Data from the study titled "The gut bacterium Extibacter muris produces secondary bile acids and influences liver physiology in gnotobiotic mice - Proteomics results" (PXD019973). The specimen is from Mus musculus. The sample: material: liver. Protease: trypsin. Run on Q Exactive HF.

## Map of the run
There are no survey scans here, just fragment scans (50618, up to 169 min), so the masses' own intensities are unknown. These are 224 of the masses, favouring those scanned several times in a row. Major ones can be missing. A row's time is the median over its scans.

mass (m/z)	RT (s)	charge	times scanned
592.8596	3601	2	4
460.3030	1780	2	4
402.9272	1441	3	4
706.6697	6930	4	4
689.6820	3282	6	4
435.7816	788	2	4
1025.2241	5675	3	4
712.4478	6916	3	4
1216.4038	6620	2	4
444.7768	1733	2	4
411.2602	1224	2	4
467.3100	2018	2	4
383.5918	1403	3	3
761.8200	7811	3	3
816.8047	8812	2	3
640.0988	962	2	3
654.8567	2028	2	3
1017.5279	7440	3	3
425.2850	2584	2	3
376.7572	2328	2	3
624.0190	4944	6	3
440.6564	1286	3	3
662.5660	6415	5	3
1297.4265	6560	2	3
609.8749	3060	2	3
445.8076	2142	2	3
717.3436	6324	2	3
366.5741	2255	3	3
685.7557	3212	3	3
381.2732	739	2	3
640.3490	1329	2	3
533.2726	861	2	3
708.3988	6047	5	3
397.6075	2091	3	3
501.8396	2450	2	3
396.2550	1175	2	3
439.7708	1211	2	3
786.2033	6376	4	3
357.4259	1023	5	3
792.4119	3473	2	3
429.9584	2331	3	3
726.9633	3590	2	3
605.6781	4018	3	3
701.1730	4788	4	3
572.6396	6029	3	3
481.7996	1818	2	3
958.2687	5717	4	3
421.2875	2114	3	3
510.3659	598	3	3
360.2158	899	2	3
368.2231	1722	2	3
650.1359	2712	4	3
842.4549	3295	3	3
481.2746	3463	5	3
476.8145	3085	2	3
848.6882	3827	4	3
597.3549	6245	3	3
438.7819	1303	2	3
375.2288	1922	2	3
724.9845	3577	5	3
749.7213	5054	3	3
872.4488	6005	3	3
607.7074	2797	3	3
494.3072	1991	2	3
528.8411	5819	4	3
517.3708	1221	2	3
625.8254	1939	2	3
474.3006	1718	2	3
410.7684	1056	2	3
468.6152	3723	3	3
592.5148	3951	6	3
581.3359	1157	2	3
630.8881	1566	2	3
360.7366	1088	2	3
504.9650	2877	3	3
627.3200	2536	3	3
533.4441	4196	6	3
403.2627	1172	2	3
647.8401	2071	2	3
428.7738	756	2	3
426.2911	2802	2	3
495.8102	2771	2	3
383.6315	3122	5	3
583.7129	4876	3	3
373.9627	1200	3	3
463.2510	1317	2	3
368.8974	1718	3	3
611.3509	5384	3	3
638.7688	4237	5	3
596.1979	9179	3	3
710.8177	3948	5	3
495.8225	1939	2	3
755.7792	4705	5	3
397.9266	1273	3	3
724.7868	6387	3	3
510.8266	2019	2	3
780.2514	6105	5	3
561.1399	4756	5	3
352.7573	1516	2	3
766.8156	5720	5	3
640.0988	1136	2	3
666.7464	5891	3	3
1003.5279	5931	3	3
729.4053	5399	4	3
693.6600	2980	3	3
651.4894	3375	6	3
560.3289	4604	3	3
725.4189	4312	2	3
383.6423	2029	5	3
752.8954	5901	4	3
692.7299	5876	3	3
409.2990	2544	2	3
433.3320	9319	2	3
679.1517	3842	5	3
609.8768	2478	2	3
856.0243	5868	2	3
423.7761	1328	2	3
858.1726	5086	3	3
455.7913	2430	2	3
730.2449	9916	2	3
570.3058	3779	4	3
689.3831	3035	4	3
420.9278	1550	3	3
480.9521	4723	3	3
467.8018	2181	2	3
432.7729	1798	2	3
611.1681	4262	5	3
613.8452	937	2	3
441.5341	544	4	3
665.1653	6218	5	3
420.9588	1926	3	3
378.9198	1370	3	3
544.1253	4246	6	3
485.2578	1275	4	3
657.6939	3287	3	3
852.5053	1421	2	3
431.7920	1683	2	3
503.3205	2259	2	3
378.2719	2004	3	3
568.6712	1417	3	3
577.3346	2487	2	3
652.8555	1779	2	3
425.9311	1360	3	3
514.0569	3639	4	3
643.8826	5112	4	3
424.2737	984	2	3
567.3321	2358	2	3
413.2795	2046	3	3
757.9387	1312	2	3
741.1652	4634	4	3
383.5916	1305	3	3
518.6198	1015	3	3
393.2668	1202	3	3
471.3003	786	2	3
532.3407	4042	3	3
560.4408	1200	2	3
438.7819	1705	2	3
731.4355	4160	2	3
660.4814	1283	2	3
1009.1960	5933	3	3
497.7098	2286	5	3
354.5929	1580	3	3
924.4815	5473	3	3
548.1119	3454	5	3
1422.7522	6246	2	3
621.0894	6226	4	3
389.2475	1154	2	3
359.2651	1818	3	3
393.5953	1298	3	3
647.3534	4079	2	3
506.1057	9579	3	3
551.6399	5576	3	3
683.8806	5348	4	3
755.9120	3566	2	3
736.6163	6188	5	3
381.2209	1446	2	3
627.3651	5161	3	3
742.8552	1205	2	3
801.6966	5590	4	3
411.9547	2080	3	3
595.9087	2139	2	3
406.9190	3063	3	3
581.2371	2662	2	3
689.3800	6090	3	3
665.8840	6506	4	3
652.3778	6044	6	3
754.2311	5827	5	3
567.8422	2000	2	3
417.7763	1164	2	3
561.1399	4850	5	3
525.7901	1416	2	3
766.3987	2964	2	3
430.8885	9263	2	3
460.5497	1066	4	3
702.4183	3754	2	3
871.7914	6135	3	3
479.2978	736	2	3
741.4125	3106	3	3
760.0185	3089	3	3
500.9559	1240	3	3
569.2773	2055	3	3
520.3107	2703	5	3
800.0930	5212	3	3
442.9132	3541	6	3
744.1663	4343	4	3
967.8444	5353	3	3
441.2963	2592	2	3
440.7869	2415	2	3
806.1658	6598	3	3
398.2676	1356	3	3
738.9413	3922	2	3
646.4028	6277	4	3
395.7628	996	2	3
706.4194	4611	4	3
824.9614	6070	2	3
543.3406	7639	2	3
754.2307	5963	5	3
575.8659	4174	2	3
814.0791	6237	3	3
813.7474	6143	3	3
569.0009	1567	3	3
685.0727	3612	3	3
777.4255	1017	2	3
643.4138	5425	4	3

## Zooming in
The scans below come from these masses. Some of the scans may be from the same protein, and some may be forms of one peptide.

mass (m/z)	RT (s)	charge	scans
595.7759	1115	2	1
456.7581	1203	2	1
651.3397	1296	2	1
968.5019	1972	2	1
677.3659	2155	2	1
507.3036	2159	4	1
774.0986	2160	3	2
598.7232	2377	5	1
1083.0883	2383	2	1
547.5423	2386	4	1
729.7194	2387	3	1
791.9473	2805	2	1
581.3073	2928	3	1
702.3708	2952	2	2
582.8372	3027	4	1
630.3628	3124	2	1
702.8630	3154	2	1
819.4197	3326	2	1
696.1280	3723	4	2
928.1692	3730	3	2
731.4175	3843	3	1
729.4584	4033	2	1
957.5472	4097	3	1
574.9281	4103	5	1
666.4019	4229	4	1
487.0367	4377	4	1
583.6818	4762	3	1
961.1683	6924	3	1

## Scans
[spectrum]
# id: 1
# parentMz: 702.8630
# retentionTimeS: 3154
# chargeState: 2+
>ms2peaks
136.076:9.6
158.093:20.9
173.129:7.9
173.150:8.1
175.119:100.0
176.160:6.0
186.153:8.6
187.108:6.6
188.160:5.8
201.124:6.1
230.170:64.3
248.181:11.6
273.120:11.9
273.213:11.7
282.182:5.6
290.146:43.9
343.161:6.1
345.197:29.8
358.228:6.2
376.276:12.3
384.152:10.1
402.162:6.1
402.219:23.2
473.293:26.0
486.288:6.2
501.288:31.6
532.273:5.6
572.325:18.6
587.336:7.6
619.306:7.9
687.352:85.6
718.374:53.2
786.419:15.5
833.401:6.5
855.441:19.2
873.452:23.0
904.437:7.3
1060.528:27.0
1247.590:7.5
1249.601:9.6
Possible peptides: {"(tmt)-DGVAN(deam)VSIEDR": "99%"}
From: Superoxide dismutase [Cu-Zn] (Sod1, P08228)
What each peak is: 175.119 y1 | 290.146 y2 | 532.273 y4 | 619.306 y5 | 718.374 y6 | 833.401 y7 | 904.437 y8 | 1060.528 y10 | 345.197 b1 | 402.219 b2 | 501.288 b3 | 572.325 b4 | 687.352 b5 | 786.419 b6 | 873.452 b7 | 158.093 y1-17 | 273.120 y2-17 | 402.162 y3-17 | 855.441 b7-18 | 473.293 a3 | 173.129 SI-28 internal | 187.108 VS internal | 201.124 SI internal | 343.161 GVAN(deam) internal | 230.170 tag ion

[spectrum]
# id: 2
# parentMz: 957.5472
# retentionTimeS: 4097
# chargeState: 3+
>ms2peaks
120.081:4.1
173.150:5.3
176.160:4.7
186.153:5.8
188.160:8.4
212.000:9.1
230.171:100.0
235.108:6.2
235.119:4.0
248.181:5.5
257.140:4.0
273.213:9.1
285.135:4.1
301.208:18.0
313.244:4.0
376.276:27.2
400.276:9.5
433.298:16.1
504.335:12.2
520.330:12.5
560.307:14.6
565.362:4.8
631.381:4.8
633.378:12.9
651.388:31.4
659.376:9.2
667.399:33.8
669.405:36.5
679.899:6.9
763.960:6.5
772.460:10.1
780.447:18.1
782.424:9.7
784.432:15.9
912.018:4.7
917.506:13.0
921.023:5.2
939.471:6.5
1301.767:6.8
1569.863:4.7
Possible peptides: {"(tmt)-AVC(cam)VLK(tmt)GDGPVQGTIHFEQK(tmt)": "99%"}
From: Superoxide dismutase [Cu-Zn] (Sod1, P08228)
What each peak is: 376.276 y1 | 504.335 y2 | 633.378 y3 | 780.447 y4 | 917.506 y5 | 1569.863 y12 | 301.208 b1 | 400.276 b2 | 560.307 b3 | 659.376 b4 | 772.460 b5 | 565.362 b6^2 | 1301.767 b8 | 651.388 b8^2 | 679.899 b9^2 | 921.023 b14^2 | 912.018 b14-18^2 | 273.213 a1 | 631.381 a4 | 257.140 HF-28 internal | 285.135 HF internal | 120.081 immonium F | 230.171 tag ion

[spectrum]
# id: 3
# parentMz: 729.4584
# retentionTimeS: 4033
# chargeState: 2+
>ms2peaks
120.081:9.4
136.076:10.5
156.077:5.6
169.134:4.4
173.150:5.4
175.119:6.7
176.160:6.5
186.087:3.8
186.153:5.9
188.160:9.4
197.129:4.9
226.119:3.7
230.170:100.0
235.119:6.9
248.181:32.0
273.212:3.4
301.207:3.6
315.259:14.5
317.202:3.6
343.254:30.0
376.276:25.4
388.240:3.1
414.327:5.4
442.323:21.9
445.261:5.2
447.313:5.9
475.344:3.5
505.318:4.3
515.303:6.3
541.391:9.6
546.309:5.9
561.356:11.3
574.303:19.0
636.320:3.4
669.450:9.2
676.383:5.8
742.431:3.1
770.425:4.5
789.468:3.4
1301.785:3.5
Possible peptides: {"(tmt)-LVVQIDNAK(tmt)": "99%"}
From: Keratin, type I cuticular Ha1 (Krt31, Q61765) (or a close relative), a common contaminant
What each peak is: 376.276 y1 | 447.313 y2 | 561.356 y3 | 676.383 y4 | 789.468 y5 | 343.254 b1 | 442.323 b2 | 541.391 b3 | 669.450 b4 | 315.259 a1 | 414.327 a2 | 230.170 tag ion

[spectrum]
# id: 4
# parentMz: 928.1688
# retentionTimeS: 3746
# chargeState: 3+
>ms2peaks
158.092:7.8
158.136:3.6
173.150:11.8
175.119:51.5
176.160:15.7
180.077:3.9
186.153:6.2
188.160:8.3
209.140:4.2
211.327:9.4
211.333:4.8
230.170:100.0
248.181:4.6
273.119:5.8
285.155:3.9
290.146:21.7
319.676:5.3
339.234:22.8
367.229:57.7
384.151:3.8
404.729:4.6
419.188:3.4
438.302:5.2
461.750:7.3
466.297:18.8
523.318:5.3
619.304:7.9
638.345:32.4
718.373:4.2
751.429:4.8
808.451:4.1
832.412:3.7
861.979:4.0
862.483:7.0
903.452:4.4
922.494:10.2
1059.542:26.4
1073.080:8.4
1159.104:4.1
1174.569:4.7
Possible peptides: {"(tmt)-HVGDLGNVTAGK(tmt)DGVANVSIEDR as its M+1 isotope": "90%"}
From: Superoxide dismutase [Cu-Zn] (Sod1, P08228)
What each peak is: 175.119 y1 | 290.146 y2 | 419.188 y3 | 619.304 y5 | 718.373 y6 | 832.412 y7 | 903.452 y8 | 1059.542 y10 | 1174.569 y11 | 367.229 b1 | 466.297 b2 | 523.318 b3 | 638.345 b4 | 319.676 b4^2 | 751.429 b5 | 808.451 b6 | 404.729 b6^2 | 922.494 b7 | 461.750 b7^2 | 861.979 b13^2 | 158.092 y1-17 | 273.119 y2-17 | 339.234 a1 | 438.302 a2 | 285.155 LGN internal | 230.170 tag ion | 862.483 b13^2 iso1

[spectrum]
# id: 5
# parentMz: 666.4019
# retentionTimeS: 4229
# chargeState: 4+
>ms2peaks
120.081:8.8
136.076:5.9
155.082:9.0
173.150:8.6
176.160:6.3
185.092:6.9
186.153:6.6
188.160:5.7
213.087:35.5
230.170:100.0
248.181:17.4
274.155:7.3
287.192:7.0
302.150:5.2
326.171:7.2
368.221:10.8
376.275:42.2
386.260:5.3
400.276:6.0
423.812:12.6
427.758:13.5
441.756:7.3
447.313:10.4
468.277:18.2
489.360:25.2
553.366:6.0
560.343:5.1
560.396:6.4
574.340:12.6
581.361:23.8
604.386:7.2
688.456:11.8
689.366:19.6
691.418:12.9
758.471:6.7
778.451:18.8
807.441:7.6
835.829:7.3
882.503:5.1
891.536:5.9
Possible peptides: {"(tmt)-GLSSDTK(tmt)PMVNLDK(tmt)LK(tmt)": "90%"}
From: SAP domain-containing ribonucleoprotein (Sarnp, Q9D1J3)
What each peak is: 376.275 y1 | 489.360 y2 | 423.812 y3^2 | 758.471 y9^2 | 287.192 b1 | 400.276 b2 | 574.340 b4 | 689.366 b5 | 230.170 tag ion

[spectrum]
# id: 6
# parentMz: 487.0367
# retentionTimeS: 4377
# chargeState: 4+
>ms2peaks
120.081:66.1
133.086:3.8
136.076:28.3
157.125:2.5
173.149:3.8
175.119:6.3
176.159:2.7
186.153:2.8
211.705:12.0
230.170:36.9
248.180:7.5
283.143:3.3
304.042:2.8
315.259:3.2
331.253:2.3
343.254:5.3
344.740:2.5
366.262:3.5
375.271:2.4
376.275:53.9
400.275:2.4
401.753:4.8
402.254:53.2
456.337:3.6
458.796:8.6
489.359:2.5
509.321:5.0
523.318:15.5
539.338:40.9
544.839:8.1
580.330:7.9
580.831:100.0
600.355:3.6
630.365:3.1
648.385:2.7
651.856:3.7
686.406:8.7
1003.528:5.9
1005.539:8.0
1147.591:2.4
Possible peptides: {"(tmt)-TK(tmt)DIEDVFYK(tmt)": "99%"}
From: Serine/arginine-rich splicing factor 1 (Srsf1, Q6PDM2)
What each peak is: 376.275 y1 | 539.338 y2 | 686.406 y3 | 344.740 b2^2 | 402.254 b3^2 | 458.796 b4^2 | 523.318 b5^2 | 580.831 b6^2 | 630.365 b7^2 | 120.081 immonium F | 136.076 immonium Y | 230.170 tag ion

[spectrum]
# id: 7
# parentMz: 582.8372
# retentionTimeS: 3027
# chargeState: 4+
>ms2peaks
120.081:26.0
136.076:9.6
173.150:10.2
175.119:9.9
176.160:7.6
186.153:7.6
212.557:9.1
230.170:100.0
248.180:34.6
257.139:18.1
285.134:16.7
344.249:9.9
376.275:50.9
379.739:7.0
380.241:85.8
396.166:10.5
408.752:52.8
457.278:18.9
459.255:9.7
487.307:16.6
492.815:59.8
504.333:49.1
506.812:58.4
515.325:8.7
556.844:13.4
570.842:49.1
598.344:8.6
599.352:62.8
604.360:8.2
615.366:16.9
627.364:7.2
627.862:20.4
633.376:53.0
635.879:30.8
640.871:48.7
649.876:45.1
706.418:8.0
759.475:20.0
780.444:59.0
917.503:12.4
Compared with scan 2, this peptide measures about 542.30 Da lighter. Recurring here: that scan's y1, y2, y3, y4 and y5. Moved by the same mass, divided by the ion's charge: that scan's b8 to 759.475 (b3 here), b8^2 to 380.241 (b3^2 here), b9^2 to 408.752 (b4^2 here), b14^2 to 649.876 (b9^2 here).
Possible peptides: {"(tmt)-K(tmt)GDGPVQGTIHFEQK(tmt)": "99%"}
From: Superoxide dismutase [Cu-Zn] (Sod1, P08228)
What each peak is: 376.275 y1 | 504.333 y2 | 633.376 y3 | 780.444 y4 | 917.503 y5 | 459.255 y5^2 | 759.475 b3 | 380.241 b3^2 | 408.752 b4^2 | 457.278 b5^2 | 506.812 b6^2 | 570.842 b7^2 | 599.352 b8^2 | 649.876 b9^2 | 706.418 b10^2 | 487.307 y2-17 | 615.366 y3-18 | 640.871 b9-18^2 | 257.139 HF-28 internal | 285.134 HF internal | 120.081 immonium F | 230.170 tag ion

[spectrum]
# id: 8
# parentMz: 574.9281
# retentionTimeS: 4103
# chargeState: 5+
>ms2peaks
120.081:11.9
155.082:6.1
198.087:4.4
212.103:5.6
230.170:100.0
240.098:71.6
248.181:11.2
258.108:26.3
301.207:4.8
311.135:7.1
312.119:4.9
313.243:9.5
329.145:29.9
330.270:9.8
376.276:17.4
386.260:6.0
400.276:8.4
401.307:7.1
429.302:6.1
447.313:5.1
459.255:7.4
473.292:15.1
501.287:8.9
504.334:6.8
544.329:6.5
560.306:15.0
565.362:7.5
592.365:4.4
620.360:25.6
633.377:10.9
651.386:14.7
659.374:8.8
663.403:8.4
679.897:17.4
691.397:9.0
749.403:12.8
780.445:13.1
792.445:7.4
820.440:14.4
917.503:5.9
The same neutral mass as scan 2, in a different charge state and at about the same time. Recurring here: scan 2's b6^2, b8^2, b9^2, y1, y2, y3, y4 and y5.
Possible peptides: {"(tmt)-AVC(cam)VLK(tmt)GDGPVQGTIHFEQK(tmt)": "99%"}
From: Superoxide dismutase [Cu-Zn] (Sod1, P08228)
What each peak is: 376.276 y1 | 504.334 y2 | 633.377 y3 | 780.445 y4 | 917.503 y5 | 459.255 y5^2 | 301.207 b1 | 400.276 b2 | 560.306 b3 | 659.374 b4 | 565.362 b6^2 | 651.386 b8^2 | 679.897 b9^2 | 120.081 immonium F | 230.170 tag ion

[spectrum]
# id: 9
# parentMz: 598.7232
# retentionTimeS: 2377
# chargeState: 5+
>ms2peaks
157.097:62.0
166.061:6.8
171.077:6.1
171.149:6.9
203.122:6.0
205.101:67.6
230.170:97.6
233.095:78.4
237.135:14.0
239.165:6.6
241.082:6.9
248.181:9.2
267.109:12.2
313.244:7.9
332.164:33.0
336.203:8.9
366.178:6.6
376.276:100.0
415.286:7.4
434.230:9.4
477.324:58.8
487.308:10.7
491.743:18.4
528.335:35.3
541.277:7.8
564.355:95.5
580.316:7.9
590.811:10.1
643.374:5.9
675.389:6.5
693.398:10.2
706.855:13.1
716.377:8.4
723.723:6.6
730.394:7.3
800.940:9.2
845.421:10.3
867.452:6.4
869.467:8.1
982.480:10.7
Possible peptides: {"TMVVHEK(tmt)QDDLGK(tmt)GGNEESTK(tmt)": "90%"}
From: Superoxide dismutase [Cu-Zn] (Sod1, P08228)
What each peak is: 376.276 y1 | 477.324 y2 | 239.165 y2^2 | 564.355 y3 | 693.398 y4 | 233.095 b2 | 332.164 b3 | 706.855 b10^2 | 675.389 y4-18 | 205.101 a2 | 237.135 VH internal | 267.109 HE internal | 336.203 VVH internal | 366.178 VHE internal | 415.286 GK(tmt) internal | 487.308 EK(tmt) internal | 716.377 K(tmt)QDD internal | 730.394 EK(tmt)QD internal | 230.170 tag ion

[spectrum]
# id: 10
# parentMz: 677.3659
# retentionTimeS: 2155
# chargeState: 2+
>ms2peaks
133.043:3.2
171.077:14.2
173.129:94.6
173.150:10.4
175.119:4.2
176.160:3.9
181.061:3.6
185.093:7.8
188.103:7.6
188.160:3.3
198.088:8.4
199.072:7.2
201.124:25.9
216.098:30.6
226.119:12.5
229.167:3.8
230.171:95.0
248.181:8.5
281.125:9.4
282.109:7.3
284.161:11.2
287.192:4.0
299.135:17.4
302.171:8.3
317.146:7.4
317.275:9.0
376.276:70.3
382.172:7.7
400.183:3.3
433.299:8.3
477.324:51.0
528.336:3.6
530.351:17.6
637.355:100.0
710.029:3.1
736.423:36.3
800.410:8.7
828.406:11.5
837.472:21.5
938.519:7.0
Possible peptides: {"SITNTTVC(cam)TK(tmt)": "99%"}
From: Splicing factor 1 (Sf1, Q64213)
What each peak is: 376.276 y1 | 477.324 y2 | 637.355 y3 | 736.423 y4 | 837.472 y5 | 938.519 y6 | 201.124 b2 | 302.171 b3 | 284.161 b3-18 | 173.129 a2 | 188.103 TN-28 internal | 198.088 TN-18 internal | 216.098 TN internal | 299.135 TNT-18 internal | 317.146 TNT internal | 133.043 immonium C(cam) | 230.171 tag ion

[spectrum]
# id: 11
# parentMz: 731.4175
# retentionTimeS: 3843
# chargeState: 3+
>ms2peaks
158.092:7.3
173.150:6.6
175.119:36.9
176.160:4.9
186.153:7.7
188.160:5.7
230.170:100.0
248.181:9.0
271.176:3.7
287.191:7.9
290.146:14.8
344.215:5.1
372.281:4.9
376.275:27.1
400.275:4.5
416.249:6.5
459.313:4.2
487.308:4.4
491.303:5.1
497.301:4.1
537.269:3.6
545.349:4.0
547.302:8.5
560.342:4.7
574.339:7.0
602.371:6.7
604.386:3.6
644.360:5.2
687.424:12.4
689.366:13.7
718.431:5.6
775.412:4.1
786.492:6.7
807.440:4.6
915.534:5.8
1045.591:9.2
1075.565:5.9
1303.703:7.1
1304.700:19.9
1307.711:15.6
Against scan 5, this peptide measures about 470.35 Da lighter. The peaks in common include scan 5's b1, b2, b4, b5 and y1.
Possible peptides: {"(tmt)-GLSSDTK(tmt)PMVNLDK(tmt)": "90%"}
From: SAP domain-containing ribonucleoprotein (Sarnp, Q9D1J3)
What each peak is: 376.275 y1 | 491.303 y2 | 604.386 y3 | 718.431 y4 | 1045.591 y7 | 287.191 b1 | 400.275 b2 | 487.308 b3 | 574.339 b4 | 689.366 b5 | 372.281 a2 | 459.313 a3 | 230.170 tag ion

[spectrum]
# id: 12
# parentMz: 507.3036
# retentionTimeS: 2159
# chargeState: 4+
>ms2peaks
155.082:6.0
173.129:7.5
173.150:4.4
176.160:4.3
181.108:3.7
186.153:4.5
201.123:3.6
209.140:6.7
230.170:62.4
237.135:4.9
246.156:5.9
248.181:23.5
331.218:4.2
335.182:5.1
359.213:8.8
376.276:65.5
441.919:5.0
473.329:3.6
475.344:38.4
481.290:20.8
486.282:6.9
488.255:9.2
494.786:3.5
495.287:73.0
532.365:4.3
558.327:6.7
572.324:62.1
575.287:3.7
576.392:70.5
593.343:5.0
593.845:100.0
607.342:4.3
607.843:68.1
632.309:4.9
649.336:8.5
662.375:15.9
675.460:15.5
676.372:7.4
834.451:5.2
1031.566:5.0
Possible peptides: {"(tmt)-EESGK(tmt)PGAHVTVK(tmt)": "99%"}
From: Heterogeneous nuclear ribonucleoproteins A2/B1 (Hnrnpa2b1, O88569)
What each peak is: 376.276 y1 | 475.344 y2 | 576.392 y3 | 675.460 y4 | 359.213 b1 | 488.255 b2 | 575.287 b3 | 632.309 b4 | 495.287 b5^2 | 572.324 b7^2 | 607.843 b8^2 | 676.372 b9^2 | 486.282 b5-18^2 | 331.218 a1 | 155.082 PG internal | 173.129 VT-28 internal | 201.123 VT internal | 209.140 HV-28 internal | 237.135 HV internal | 230.170 tag ion

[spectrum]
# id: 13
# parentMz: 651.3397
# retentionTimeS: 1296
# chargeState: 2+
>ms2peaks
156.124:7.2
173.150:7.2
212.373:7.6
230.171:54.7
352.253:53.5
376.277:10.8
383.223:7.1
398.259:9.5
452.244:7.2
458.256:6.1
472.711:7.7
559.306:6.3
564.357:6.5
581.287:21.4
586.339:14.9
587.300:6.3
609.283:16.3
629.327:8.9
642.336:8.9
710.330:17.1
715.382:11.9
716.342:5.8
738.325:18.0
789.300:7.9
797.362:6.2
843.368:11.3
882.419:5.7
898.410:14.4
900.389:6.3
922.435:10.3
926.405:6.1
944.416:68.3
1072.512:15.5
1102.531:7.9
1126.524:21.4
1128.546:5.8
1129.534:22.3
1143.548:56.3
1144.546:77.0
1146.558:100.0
Possible peptides: {"(tmt)-GGNEESTK(tmt) with a sodium ion in place of a proton (+21.982 Da); the site is not settled": "40%"}
From: Superoxide dismutase [Cu-Zn] (Sod1, P08228), if the peptide is right
What each peak is: 376.277 y1 | 564.357 y3 | 715.382 y4 | 458.256 b3 | 587.300 b4 | 738.325 b5 | 926.405 b7 | 559.306 a4 | 710.330 a5 | 898.410 a7 | 642.336 parent-18^2 | 230.171 tag ion

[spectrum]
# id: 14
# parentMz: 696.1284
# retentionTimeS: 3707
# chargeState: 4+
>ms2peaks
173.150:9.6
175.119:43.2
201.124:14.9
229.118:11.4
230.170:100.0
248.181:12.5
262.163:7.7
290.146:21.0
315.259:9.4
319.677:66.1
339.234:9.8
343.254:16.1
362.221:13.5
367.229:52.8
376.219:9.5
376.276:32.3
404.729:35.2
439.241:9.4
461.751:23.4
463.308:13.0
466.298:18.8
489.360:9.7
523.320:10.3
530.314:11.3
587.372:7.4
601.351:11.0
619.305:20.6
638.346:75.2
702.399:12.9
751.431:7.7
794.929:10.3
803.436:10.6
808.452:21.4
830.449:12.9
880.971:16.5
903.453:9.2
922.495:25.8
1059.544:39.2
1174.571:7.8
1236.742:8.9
Compared with scan 1, the neutral mass is about 1376.77 Da heavier. Recurring here: that scan's y1, y2 and y5.
Possible peptides: {"(tmt)-HVGDLGNVTAGK(tmt)DGVANVSIEDR": "99%"}
From: Superoxide dismutase [Cu-Zn] (Sod1, P08228)
What each peak is: 175.119 y1 | 290.146 y2 | 619.305 y5 | 903.453 y8 | 1059.544 y10 | 1174.571 y11 | 794.929 y13^2 | 830.449 y14^2 | 880.971 y15^2 | 367.229 b1 | 466.298 b2 | 523.320 b3 | 262.163 b3^2 | 638.346 b4 | 319.677 b4^2 | 751.431 b5 | 376.219 b5^2 | 808.452 b6 | 404.729 b6^2 | 922.495 b7 | 461.751 b7^2 | 339.234 a1 | 201.124 VT internal | 229.118 DL internal | 530.314 GK(tmt)D internal | 587.372 TAGK(tmt) internal | 601.351 AGK(tmt)D internal | 230.170 tag ion

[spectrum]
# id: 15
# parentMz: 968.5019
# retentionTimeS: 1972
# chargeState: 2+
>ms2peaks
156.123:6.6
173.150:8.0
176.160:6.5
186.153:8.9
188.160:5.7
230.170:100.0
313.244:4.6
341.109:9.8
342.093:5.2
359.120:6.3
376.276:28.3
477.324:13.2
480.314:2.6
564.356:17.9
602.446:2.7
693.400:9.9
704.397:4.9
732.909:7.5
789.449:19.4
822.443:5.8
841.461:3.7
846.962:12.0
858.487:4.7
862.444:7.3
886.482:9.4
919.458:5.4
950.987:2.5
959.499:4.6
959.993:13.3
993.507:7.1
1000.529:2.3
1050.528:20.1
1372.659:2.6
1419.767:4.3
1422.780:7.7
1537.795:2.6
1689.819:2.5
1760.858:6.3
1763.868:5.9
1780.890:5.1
Relative to scan 9, this peptide measures about 1053.59 Da lighter. Recurring here: that scan's y1, y2, y3 and y4.
Possible peptides: {"QDDLGK(tmt)GGNEESTK(tmt)": "99%"}
From: Superoxide dismutase [Cu-Zn] (Sod1, P08228)
What each peak is: 376.276 y1 | 477.324 y2 | 564.356 y3 | 693.400 y4 | 822.443 y5 | 993.507 y7 | 1050.528 y8 | 704.397 y9^2 | 732.909 y10^2 | 789.449 y11^2 | 846.962 y12^2 | 359.120 b3 | 886.482 b6 | 1000.529 b8 | 1372.659 b11 | 919.458 y6-17 | 341.109 b3-18 | 342.093 b3-17 | 858.487 a6 | 959.499 parent-18^2 | 959.993 parent-17^2 | 230.170 tag ion

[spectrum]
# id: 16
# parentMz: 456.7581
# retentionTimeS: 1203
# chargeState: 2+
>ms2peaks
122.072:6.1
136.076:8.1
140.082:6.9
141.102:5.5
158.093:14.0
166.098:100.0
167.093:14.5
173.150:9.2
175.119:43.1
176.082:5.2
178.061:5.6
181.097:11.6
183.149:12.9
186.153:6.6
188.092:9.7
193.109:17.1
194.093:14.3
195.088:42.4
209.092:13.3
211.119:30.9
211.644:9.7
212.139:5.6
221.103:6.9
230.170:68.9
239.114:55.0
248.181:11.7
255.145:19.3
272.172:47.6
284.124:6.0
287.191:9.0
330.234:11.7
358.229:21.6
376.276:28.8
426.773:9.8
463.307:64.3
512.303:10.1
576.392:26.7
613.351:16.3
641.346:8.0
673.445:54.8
Possible peptides: {"(tmt)-GAPGEPR": "98%"}
From: Homeobox protein Hox-B13 (Hoxb13, P70321) (or a close relative)
What each peak is: 175.119 y1 | 272.172 y2 | 287.191 b1 | 358.229 b2 | 512.303 b4 | 641.346 b5 | 158.093 y1-17 | 255.145 y2-17 | 330.234 a2 | 613.351 a5 | 284.124 PGE internal | 230.170 tag ion

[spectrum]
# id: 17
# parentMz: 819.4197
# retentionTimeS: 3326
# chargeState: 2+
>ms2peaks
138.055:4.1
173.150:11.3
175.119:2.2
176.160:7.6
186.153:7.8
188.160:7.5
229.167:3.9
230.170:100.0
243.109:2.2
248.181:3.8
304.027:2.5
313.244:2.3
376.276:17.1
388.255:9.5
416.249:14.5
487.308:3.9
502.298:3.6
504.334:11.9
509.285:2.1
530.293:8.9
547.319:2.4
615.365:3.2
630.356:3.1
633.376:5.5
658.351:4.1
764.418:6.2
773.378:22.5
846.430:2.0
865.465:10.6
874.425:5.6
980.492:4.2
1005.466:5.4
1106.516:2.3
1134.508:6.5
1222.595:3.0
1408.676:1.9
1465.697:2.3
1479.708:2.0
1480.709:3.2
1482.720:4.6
Possible peptides: {"(tmt)-WNQDTMEQK(tmt)": "99%"}
From: Splicing factor 1 (Sf1, Q64213)
What each peak is: 376.276 y1 | 504.334 y2 | 633.376 y3 | 764.418 y4 | 865.465 y5 | 980.492 y6 | 1222.595 y8 | 416.249 b1 | 530.293 b2 | 658.351 b3 | 773.378 b4 | 874.425 b5 | 1005.466 b6 | 1134.508 b7 | 487.308 y2-17 | 615.365 y3-18 | 388.255 a1 | 502.298 a2 | 630.356 a3 | 846.430 a5 | 1106.516 a7 | 243.109 NQ internal | 230.170 tag ion

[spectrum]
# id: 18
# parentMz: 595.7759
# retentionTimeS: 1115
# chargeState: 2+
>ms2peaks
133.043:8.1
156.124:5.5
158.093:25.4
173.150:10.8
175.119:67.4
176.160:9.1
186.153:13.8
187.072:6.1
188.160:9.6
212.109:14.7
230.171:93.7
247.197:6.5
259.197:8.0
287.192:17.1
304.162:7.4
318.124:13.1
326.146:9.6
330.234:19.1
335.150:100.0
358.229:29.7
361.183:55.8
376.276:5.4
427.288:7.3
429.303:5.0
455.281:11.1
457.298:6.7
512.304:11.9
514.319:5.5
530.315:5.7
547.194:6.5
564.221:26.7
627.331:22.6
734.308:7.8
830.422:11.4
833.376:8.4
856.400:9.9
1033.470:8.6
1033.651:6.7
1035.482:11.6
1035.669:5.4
Possible peptides: {"(tmt)-GPAGN(deam)NDC(cam)R": "99%"}
From: Serine/arginine-rich splicing factor 1 (Srsf1, Q6PDM2)
What each peak is: 175.119 y1 | 335.150 y2 | 564.221 y4 | 287.192 b1 | 455.281 b3 | 512.304 b4 | 627.331 b5 | 856.400 b7 | 158.093 y1-17 | 318.124 y2-17 | 547.194 y4-17 | 259.197 a1 | 427.288 a3 | 133.043 immonium C(cam) | 230.171 tag ion

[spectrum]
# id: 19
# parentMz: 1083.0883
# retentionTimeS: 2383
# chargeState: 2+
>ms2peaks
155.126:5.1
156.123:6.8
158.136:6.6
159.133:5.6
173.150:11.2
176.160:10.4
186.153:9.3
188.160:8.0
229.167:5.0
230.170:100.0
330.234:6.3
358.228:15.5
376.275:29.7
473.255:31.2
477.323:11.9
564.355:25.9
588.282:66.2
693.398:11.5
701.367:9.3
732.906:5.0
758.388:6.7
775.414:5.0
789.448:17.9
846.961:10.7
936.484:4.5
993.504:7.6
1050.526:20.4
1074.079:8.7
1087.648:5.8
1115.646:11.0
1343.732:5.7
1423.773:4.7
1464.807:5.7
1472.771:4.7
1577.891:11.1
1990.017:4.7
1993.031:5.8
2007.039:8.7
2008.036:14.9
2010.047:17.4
Compared with scan 15, this peptide measures about 229.17 Da heavier. Recurring here: scan 15's y2, y3, y4, y7, y8, y10^2, y11^2 and y12^2. Shifted by that mass: that scan's b3 to 588.282, b6 to 1115.646.
Possible peptides: {"(tmt)-QDDLGK(tmt)GGNEESTK(tmt)": "99%"}
From: Superoxide dismutase [Cu-Zn] (Sod1, P08228)
What each peak is: 376.275 y1 | 477.323 y2 | 564.355 y3 | 693.398 y4 | 936.484 y6 | 993.504 y7 | 1050.526 y8 | 1464.807 y10 | 732.906 y10^2 | 1577.891 y11 | 789.448 y11^2 | 846.961 y12^2 | 358.228 b1 | 473.255 b2 | 588.282 b3 | 701.367 b4 | 758.388 b5 | 1115.646 b6 | 1343.732 b9 | 1472.771 b10 | 330.234 a1 | 1087.648 a6 | 1074.079 parent-18^2 | 230.170 tag ion

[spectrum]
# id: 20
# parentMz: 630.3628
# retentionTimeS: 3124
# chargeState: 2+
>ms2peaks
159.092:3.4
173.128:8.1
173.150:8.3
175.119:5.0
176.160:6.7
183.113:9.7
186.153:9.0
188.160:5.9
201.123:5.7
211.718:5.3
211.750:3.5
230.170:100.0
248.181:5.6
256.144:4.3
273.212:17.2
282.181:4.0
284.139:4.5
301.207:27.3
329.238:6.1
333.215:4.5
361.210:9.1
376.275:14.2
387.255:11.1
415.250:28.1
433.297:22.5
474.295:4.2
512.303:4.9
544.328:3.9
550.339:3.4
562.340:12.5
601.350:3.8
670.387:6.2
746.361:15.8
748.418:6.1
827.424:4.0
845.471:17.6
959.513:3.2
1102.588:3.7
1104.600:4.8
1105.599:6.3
Possible peptides: {"(tmt)-ANPWEGK(tmt)": "99%"}
From: Aflatoxin B1 aldehyde reductase member 2 (Akr7a2, Q8CG76)
What each peak is: 376.275 y1 | 433.297 y2 | 562.340 y3 | 748.418 y4 | 845.471 y5 | 959.513 y6 | 301.207 b1 | 415.250 b2 | 512.303 b3 | 827.424 b5 | 544.328 y3-18 | 273.212 a1 | 387.255 a2 | 256.144 PW-28 internal | 284.139 PW internal | 159.092 immonium W | 230.170 tag ion

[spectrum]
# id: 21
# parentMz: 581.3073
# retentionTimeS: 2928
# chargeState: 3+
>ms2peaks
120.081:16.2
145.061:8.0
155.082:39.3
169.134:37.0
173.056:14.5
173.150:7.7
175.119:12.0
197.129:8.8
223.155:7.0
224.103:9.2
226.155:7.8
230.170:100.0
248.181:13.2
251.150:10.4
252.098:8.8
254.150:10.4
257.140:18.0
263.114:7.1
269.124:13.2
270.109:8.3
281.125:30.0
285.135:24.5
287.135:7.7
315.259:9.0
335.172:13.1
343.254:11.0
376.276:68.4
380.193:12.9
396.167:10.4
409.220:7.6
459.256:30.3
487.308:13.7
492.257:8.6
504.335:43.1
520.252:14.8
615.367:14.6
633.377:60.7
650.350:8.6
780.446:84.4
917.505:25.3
Relative to scan 7, this peptide measures about 586.42 Da lighter. Shared peaks include scan 7's y1, y2, y3, y4, y5 and y5^2. Moved by the same mass: that scan's b3 to 173.056 (b2 here).
Possible peptides: {"GDGPVQGTIHFEQK(tmt)": "90%"}
From: Superoxide dismutase [Cu-Zn] (Sod1, P08228)
What each peak is: 376.276 y1 | 504.335 y2 | 633.377 y3 | 780.446 y4 | 917.505 y5 | 459.256 y5^2 | 173.056 b2 | 487.308 y2-17 | 615.367 y3-18 | 650.350 y9-17^2 | 145.061 a2 | 155.082 GP internal | 169.134 PV-28 internal | 197.129 PV internal | 223.155 IH-28 internal | 251.150 IH internal | 254.150 GPV internal | 257.140 HF-28 internal | 269.124 QGT-18 internal | 270.109 DGP internal | 285.135 HF internal | 287.135 QGT internal | 409.220 GTIH internal | 120.081 immonium F | 230.170 tag ion

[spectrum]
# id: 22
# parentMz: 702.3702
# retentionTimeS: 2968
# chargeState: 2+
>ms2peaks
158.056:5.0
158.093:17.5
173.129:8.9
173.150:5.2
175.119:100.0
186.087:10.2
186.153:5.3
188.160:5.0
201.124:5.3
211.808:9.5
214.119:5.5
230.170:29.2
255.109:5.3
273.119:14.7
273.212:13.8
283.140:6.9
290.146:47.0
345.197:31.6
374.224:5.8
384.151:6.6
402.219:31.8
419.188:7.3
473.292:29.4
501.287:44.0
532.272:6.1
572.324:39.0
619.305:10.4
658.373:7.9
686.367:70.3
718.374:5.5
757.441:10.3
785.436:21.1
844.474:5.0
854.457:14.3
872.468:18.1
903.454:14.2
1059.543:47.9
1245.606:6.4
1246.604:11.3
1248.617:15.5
Against scan 1, this peptide measures about 0.99 Da lighter. The peaks in common include scan 1's b2, b3, b4, y1, y2, y4, y5 and y6. Moved by the same mass: that scan's b5 to 686.367, b6 to 785.436, b7 to 872.468, y8 to 903.454, y10 to 1059.543.
Possible peptides: {"(tmt)-DGVANVSIEDR": "99%"}
From: Superoxide dismutase [Cu-Zn] (Sod1, P08228)
What each peak is: 175.119 y1 | 290.146 y2 | 419.188 y3 | 532.272 y4 | 619.305 y5 | 718.374 y6 | 903.454 y8 | 1059.543 y10 | 345.197 b1 | 402.219 b2 | 501.287 b3 | 572.324 b4 | 686.367 b5 | 785.436 b6 | 872.468 b7 | 158.093 y1-17 | 273.119 y2-17 | 854.457 b7-18 | 374.224 a2 | 473.292 a3 | 658.373 a5 | 757.441 a6 | 844.474 a7 | 173.129 SI-28 internal | 186.087 AN internal | 201.124 SI internal | 214.119 NV internal | 230.170 tag ion

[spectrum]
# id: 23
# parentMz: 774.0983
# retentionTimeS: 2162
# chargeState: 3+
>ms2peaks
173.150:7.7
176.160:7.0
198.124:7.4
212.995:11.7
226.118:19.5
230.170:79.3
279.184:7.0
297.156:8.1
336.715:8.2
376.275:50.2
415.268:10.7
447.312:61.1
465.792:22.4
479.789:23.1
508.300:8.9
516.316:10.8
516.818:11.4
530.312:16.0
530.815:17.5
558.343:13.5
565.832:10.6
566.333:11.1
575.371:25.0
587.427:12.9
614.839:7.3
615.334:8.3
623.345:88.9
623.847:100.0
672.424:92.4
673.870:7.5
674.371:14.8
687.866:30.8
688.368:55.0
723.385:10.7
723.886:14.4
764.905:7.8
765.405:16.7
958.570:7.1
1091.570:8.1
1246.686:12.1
Possible peptides: {"(tmt)-K(tmt)QNETADEATTPQAK(tmt) as its M+1 isotope": "90%"}
From: Nucleolar and coiled-body phosphoprotein 1 (Nolc1, E9Q5C9)
What each peak is: 376.275 y1 | 447.312 y2 | 575.371 y3 | 672.424 y4 | 336.715 y4^2 | 587.427 b1 | 415.268 b3^2 | 958.570 b4 | 479.789 b4^2 | 530.312 b5^2 | 565.832 b6^2 | 623.345 b7^2 | 687.866 b8^2 | 723.385 b9^2 | 558.343 y3-17 | 764.905 b10-18^2 | 198.124 PQ-28 internal | 226.118 PQ internal | 297.156 PQA internal | 230.170 tag ion | 530.815 b5^2 iso1 | 566.333 b6^2 iso1 | 623.847 b7^2 iso1 | 688.368 b8^2 iso1 | 723.886 b9^2 iso1 | 765.405 b10-18^2 iso1

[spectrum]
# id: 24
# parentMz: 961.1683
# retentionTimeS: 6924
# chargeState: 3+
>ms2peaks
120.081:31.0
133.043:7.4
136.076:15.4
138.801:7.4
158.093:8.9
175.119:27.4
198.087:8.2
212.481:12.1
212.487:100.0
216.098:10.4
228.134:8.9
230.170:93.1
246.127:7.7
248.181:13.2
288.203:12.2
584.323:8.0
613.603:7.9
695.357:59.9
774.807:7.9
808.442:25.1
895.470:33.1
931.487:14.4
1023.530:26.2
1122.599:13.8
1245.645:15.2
Possible peptides: {"(tmt)-YSSQLSQVQC(cam)LITNVESQLGEIR": "90%"}
From: Keratin, type I cuticular Ha1 (Krt31, Q61765) (or a close relative), a common contaminant
What each peak is: 175.119 y1 | 288.203 y2 | 931.487 y8 | 1245.645 y11 | 695.357 b4 | 808.442 b5 | 895.470 b6 | 1023.530 b7 | 1122.599 b8 | 158.093 y1-17 | 198.087 SQ-18 internal | 216.098 SQ internal | 228.134 QV internal | 133.043 immonium C(cam) | 136.076 immonium Y | 230.170 tag ion

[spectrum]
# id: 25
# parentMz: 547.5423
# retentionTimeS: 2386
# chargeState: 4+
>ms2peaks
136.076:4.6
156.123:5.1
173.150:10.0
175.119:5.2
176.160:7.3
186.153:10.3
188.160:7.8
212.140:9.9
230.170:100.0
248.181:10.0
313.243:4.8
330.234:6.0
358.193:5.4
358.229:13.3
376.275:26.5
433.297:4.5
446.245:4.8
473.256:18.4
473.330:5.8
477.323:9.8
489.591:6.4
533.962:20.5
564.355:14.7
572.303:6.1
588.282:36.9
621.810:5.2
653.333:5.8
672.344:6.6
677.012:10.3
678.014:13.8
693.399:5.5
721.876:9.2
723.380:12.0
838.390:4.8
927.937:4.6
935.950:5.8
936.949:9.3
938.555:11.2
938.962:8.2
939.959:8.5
Compared with scan 19, this peptide measures about 21.98 Da heavier. Shared peaks include scan 19's b1, b2, b3, y1, y2, y3 and y4.
Possible peptides: {"(tmt)-QDDLGK(tmt)GGNEESTK(tmt) with a sodium ion in place of a proton (+21.982 Da); the site is not settled": "90%"}
From: Superoxide dismutase [Cu-Zn] (Sod1, P08228)
What each peak is: 376.275 y1 | 477.323 y2 | 564.355 y3 | 693.399 y4 | 533.962 y11^3 | 572.303 y12^3 | 358.229 b1 | 473.256 b2 | 588.282 b3 | 330.234 a1 | 230.170 tag ion

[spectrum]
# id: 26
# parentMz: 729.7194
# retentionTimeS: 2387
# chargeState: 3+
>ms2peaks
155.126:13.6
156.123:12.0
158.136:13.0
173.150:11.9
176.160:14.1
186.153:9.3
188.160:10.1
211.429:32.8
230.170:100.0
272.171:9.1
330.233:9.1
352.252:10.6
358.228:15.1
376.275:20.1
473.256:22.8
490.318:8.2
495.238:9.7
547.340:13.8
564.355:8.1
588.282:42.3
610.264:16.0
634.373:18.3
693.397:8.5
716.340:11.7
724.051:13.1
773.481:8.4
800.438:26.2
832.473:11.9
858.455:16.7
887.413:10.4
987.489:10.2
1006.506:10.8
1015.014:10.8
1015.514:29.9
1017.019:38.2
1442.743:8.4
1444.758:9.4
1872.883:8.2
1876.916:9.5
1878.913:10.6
Possible peptides: {"(tmt)-QDDLGK(tmt)GGNEESTK(tmt) with a sodium ion in place of a proton (+21.982 Da); the site is not settled": "40%"}
From: Superoxide dismutase [Cu-Zn] (Sod1, P08228), if the peptide is right
What each peak is: 376.275 y1 | 564.355 y3 | 693.397 y4 | 800.438 y11^2 | 358.228 b1 | 473.256 b2 | 588.282 b3 | 330.233 a1 | 724.051 parent-17^3 | 230.170 tag ion

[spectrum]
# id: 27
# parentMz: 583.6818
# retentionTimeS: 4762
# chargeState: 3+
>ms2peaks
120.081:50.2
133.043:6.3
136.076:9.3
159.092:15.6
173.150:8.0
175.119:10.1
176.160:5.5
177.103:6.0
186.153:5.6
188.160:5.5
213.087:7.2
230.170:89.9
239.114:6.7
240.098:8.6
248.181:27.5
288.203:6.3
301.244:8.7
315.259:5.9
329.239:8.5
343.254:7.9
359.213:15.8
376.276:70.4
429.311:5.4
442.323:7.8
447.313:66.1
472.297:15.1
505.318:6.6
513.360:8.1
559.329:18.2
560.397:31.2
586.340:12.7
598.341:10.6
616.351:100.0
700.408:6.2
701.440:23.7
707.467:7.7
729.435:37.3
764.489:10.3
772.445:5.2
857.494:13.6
Possible peptides: {"(tmt)-ELSGIQQGFLAK(tmt)": "99%"}
From: BAG family molecular chaperone regulator 1 (Bag1, Q60739)
What each peak is: 376.276 y1 | 447.313 y2 | 560.397 y3 | 707.467 y4 | 764.489 y5 | 359.213 b1 | 472.297 b2 | 559.329 b3 | 616.351 b4 | 729.435 b5 | 857.494 b6 | 598.341 b4-18 | 701.440 a5 | 120.081 immonium F | 230.170 tag ion

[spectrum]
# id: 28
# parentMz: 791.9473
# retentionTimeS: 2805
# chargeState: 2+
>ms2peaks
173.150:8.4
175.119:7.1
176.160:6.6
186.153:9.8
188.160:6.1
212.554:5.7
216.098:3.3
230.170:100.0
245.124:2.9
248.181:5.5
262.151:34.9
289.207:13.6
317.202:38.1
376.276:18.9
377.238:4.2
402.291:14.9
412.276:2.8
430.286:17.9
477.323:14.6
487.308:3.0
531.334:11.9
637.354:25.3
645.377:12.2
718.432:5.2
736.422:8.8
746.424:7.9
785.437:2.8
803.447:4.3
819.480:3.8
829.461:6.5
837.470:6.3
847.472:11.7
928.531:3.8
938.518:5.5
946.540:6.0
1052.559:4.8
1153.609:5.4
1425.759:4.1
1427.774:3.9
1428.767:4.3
Against scan 10, this peptide measures about 229.16 Da heavier. Recurring here: that scan's y1, y2, y3, y4, y5 and y6. Moved by the same mass: that scan's b2 to 430.286, b3 to 531.334.
Possible peptides: {"(tmt)-SITNTTVC(cam)TK(tmt)": "99%"}
From: Splicing factor 1 (Sf1, Q64213)
What each peak is: 376.276 y1 | 477.323 y2 | 637.354 y3 | 736.422 y4 | 837.470 y5 | 938.518 y6 | 1052.559 y7 | 1153.609 y8 | 317.202 b1 | 430.286 b2 | 531.334 b3 | 645.377 b4 | 746.424 b5 | 847.472 b6 | 946.540 b7 | 412.276 b2-18 | 829.461 b6-18 | 928.531 b7-18 | 289.207 a1 | 402.291 a2 | 718.432 a5 | 819.480 a6 | 216.098 TN internal | 230.170 tag ion

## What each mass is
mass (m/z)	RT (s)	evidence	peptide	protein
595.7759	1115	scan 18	(tmt)-GPAGN(deam)NDC(cam)R	Srsf1
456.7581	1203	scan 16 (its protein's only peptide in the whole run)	(tmt)-GAPGEPR	Hoxb13 (or a close relative) (rests on one peptide)
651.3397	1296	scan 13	(tmt)-GGNEESTK(tmt) with a sodium ion in place of a proton (+21.982 Da) (unlocalised) (only a guess)	Sod1, if the peptide is right
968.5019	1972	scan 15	QDDLGK(tmt)GGNEESTK(tmt)	Sod1
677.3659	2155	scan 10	SITNTTVC(cam)TK(tmt)	Sf1
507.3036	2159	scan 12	(tmt)-EESGK(tmt)PGAHVTVK(tmt)	Hnrnpa2b1
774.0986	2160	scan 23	(tmt)-K(tmt)QNETADEATTPQAK(tmt) as its M+1 isotope	Nolc1
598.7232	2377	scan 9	TMVVHEK(tmt)QDDLGK(tmt)GGNEESTK(tmt)	Sod1
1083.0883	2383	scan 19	(tmt)-QDDLGK(tmt)GGNEESTK(tmt)	Sod1
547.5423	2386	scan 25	(tmt)-QDDLGK(tmt)GGNEESTK(tmt) with a sodium ion in place of a proton (+21.982 Da) (unlocalised)	Sod1
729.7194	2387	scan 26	(tmt)-QDDLGK(tmt)GGNEESTK(tmt), carrying a sodium ion in place of a proton (+21.982 Da) at an undetermined site (only a guess)	Sod1, if the peptide is right
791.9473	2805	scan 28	(tmt)-SITNTTVC(cam)TK(tmt)	Sf1
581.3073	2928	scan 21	GDGPVQGTIHFEQK(tmt)	Sod1
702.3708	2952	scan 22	(tmt)-DGVANVSIEDR	Sod1
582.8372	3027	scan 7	(tmt)-K(tmt)GDGPVQGTIHFEQK(tmt)	Sod1
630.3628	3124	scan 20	(tmt)-ANPWEGK(tmt)	Akr7a2
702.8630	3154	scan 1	(tmt)-DGVAN(deam)VSIEDR	Sod1
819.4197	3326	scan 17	(tmt)-WNQDTMEQK(tmt)	Sf1
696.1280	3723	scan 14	(tmt)-HVGDLGNVTAGK(tmt)DGVANVSIEDR	Sod1
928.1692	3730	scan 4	(tmt)-HVGDLGNVTAGK(tmt)DGVANVSIEDR as its M+1 isotope	Sod1
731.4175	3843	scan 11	(tmt)-GLSSDTK(tmt)PMVNLDK(tmt)	Sarnp
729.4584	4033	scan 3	(tmt)-LVVQIDNAK(tmt)	Krt31 (or a close relative), a contaminant
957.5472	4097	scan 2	(tmt)-AVC(cam)VLK(tmt)GDGPVQGTIHFEQK(tmt)	Sod1
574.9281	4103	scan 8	(tmt)-AVC(cam)VLK(tmt)GDGPVQGTIHFEQK(tmt)	Sod1
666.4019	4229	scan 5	(tmt)-GLSSDTK(tmt)PMVNLDK(tmt)LK(tmt)	Sarnp
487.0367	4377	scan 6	(tmt)-TK(tmt)DIEDVFYK(tmt)	Srsf1
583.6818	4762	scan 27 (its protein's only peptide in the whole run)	(tmt)-ELSGIQQGFLAK(tmt)	Bag1 (rests on one peptide)
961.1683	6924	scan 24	(tmt)-YSSQLSQVQC(cam)LITNVESQLGEIR	Krt31 (or a close relative), a contaminant

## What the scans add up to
- Scans 1, 2, 4, 7, 8, 9, 14, 15, 19, 21, 22 and 25: 7 peptides of Superoxide dismutase [Cu-Zn] (Sod1, P08228). These scans cover residues 5-24, 81-103 and 117-137 of its 154 residues. Scans 13 and 26 may belong here too.
- Scans 3 and 24: 2 peptides of Keratin, type I cuticular Ha1 (Krt31, Q61765), a common contaminant. These scans cover residues 127-135 and 307-329 of its 416 residues. Each could also come from a close relative.
- Scans 5 and 11: 2 peptides of SAP domain-containing ribonucleoprotein (Sarnp, Q9D1J3). These scans cover residues 136-151 of its 210 residues.
- Scans 6 and 18: 2 peptides of Serine/arginine-rich splicing factor 1 (Srsf1, Q6PDM2). These scans cover residues 9-17 and 29-38 of its 248 residues.
- Scans 10, 17 and 28: 2 peptides of Splicing factor 1 (Sf1, Q64213). These scans cover residues 22-30 and 272-281 of its 653 residues.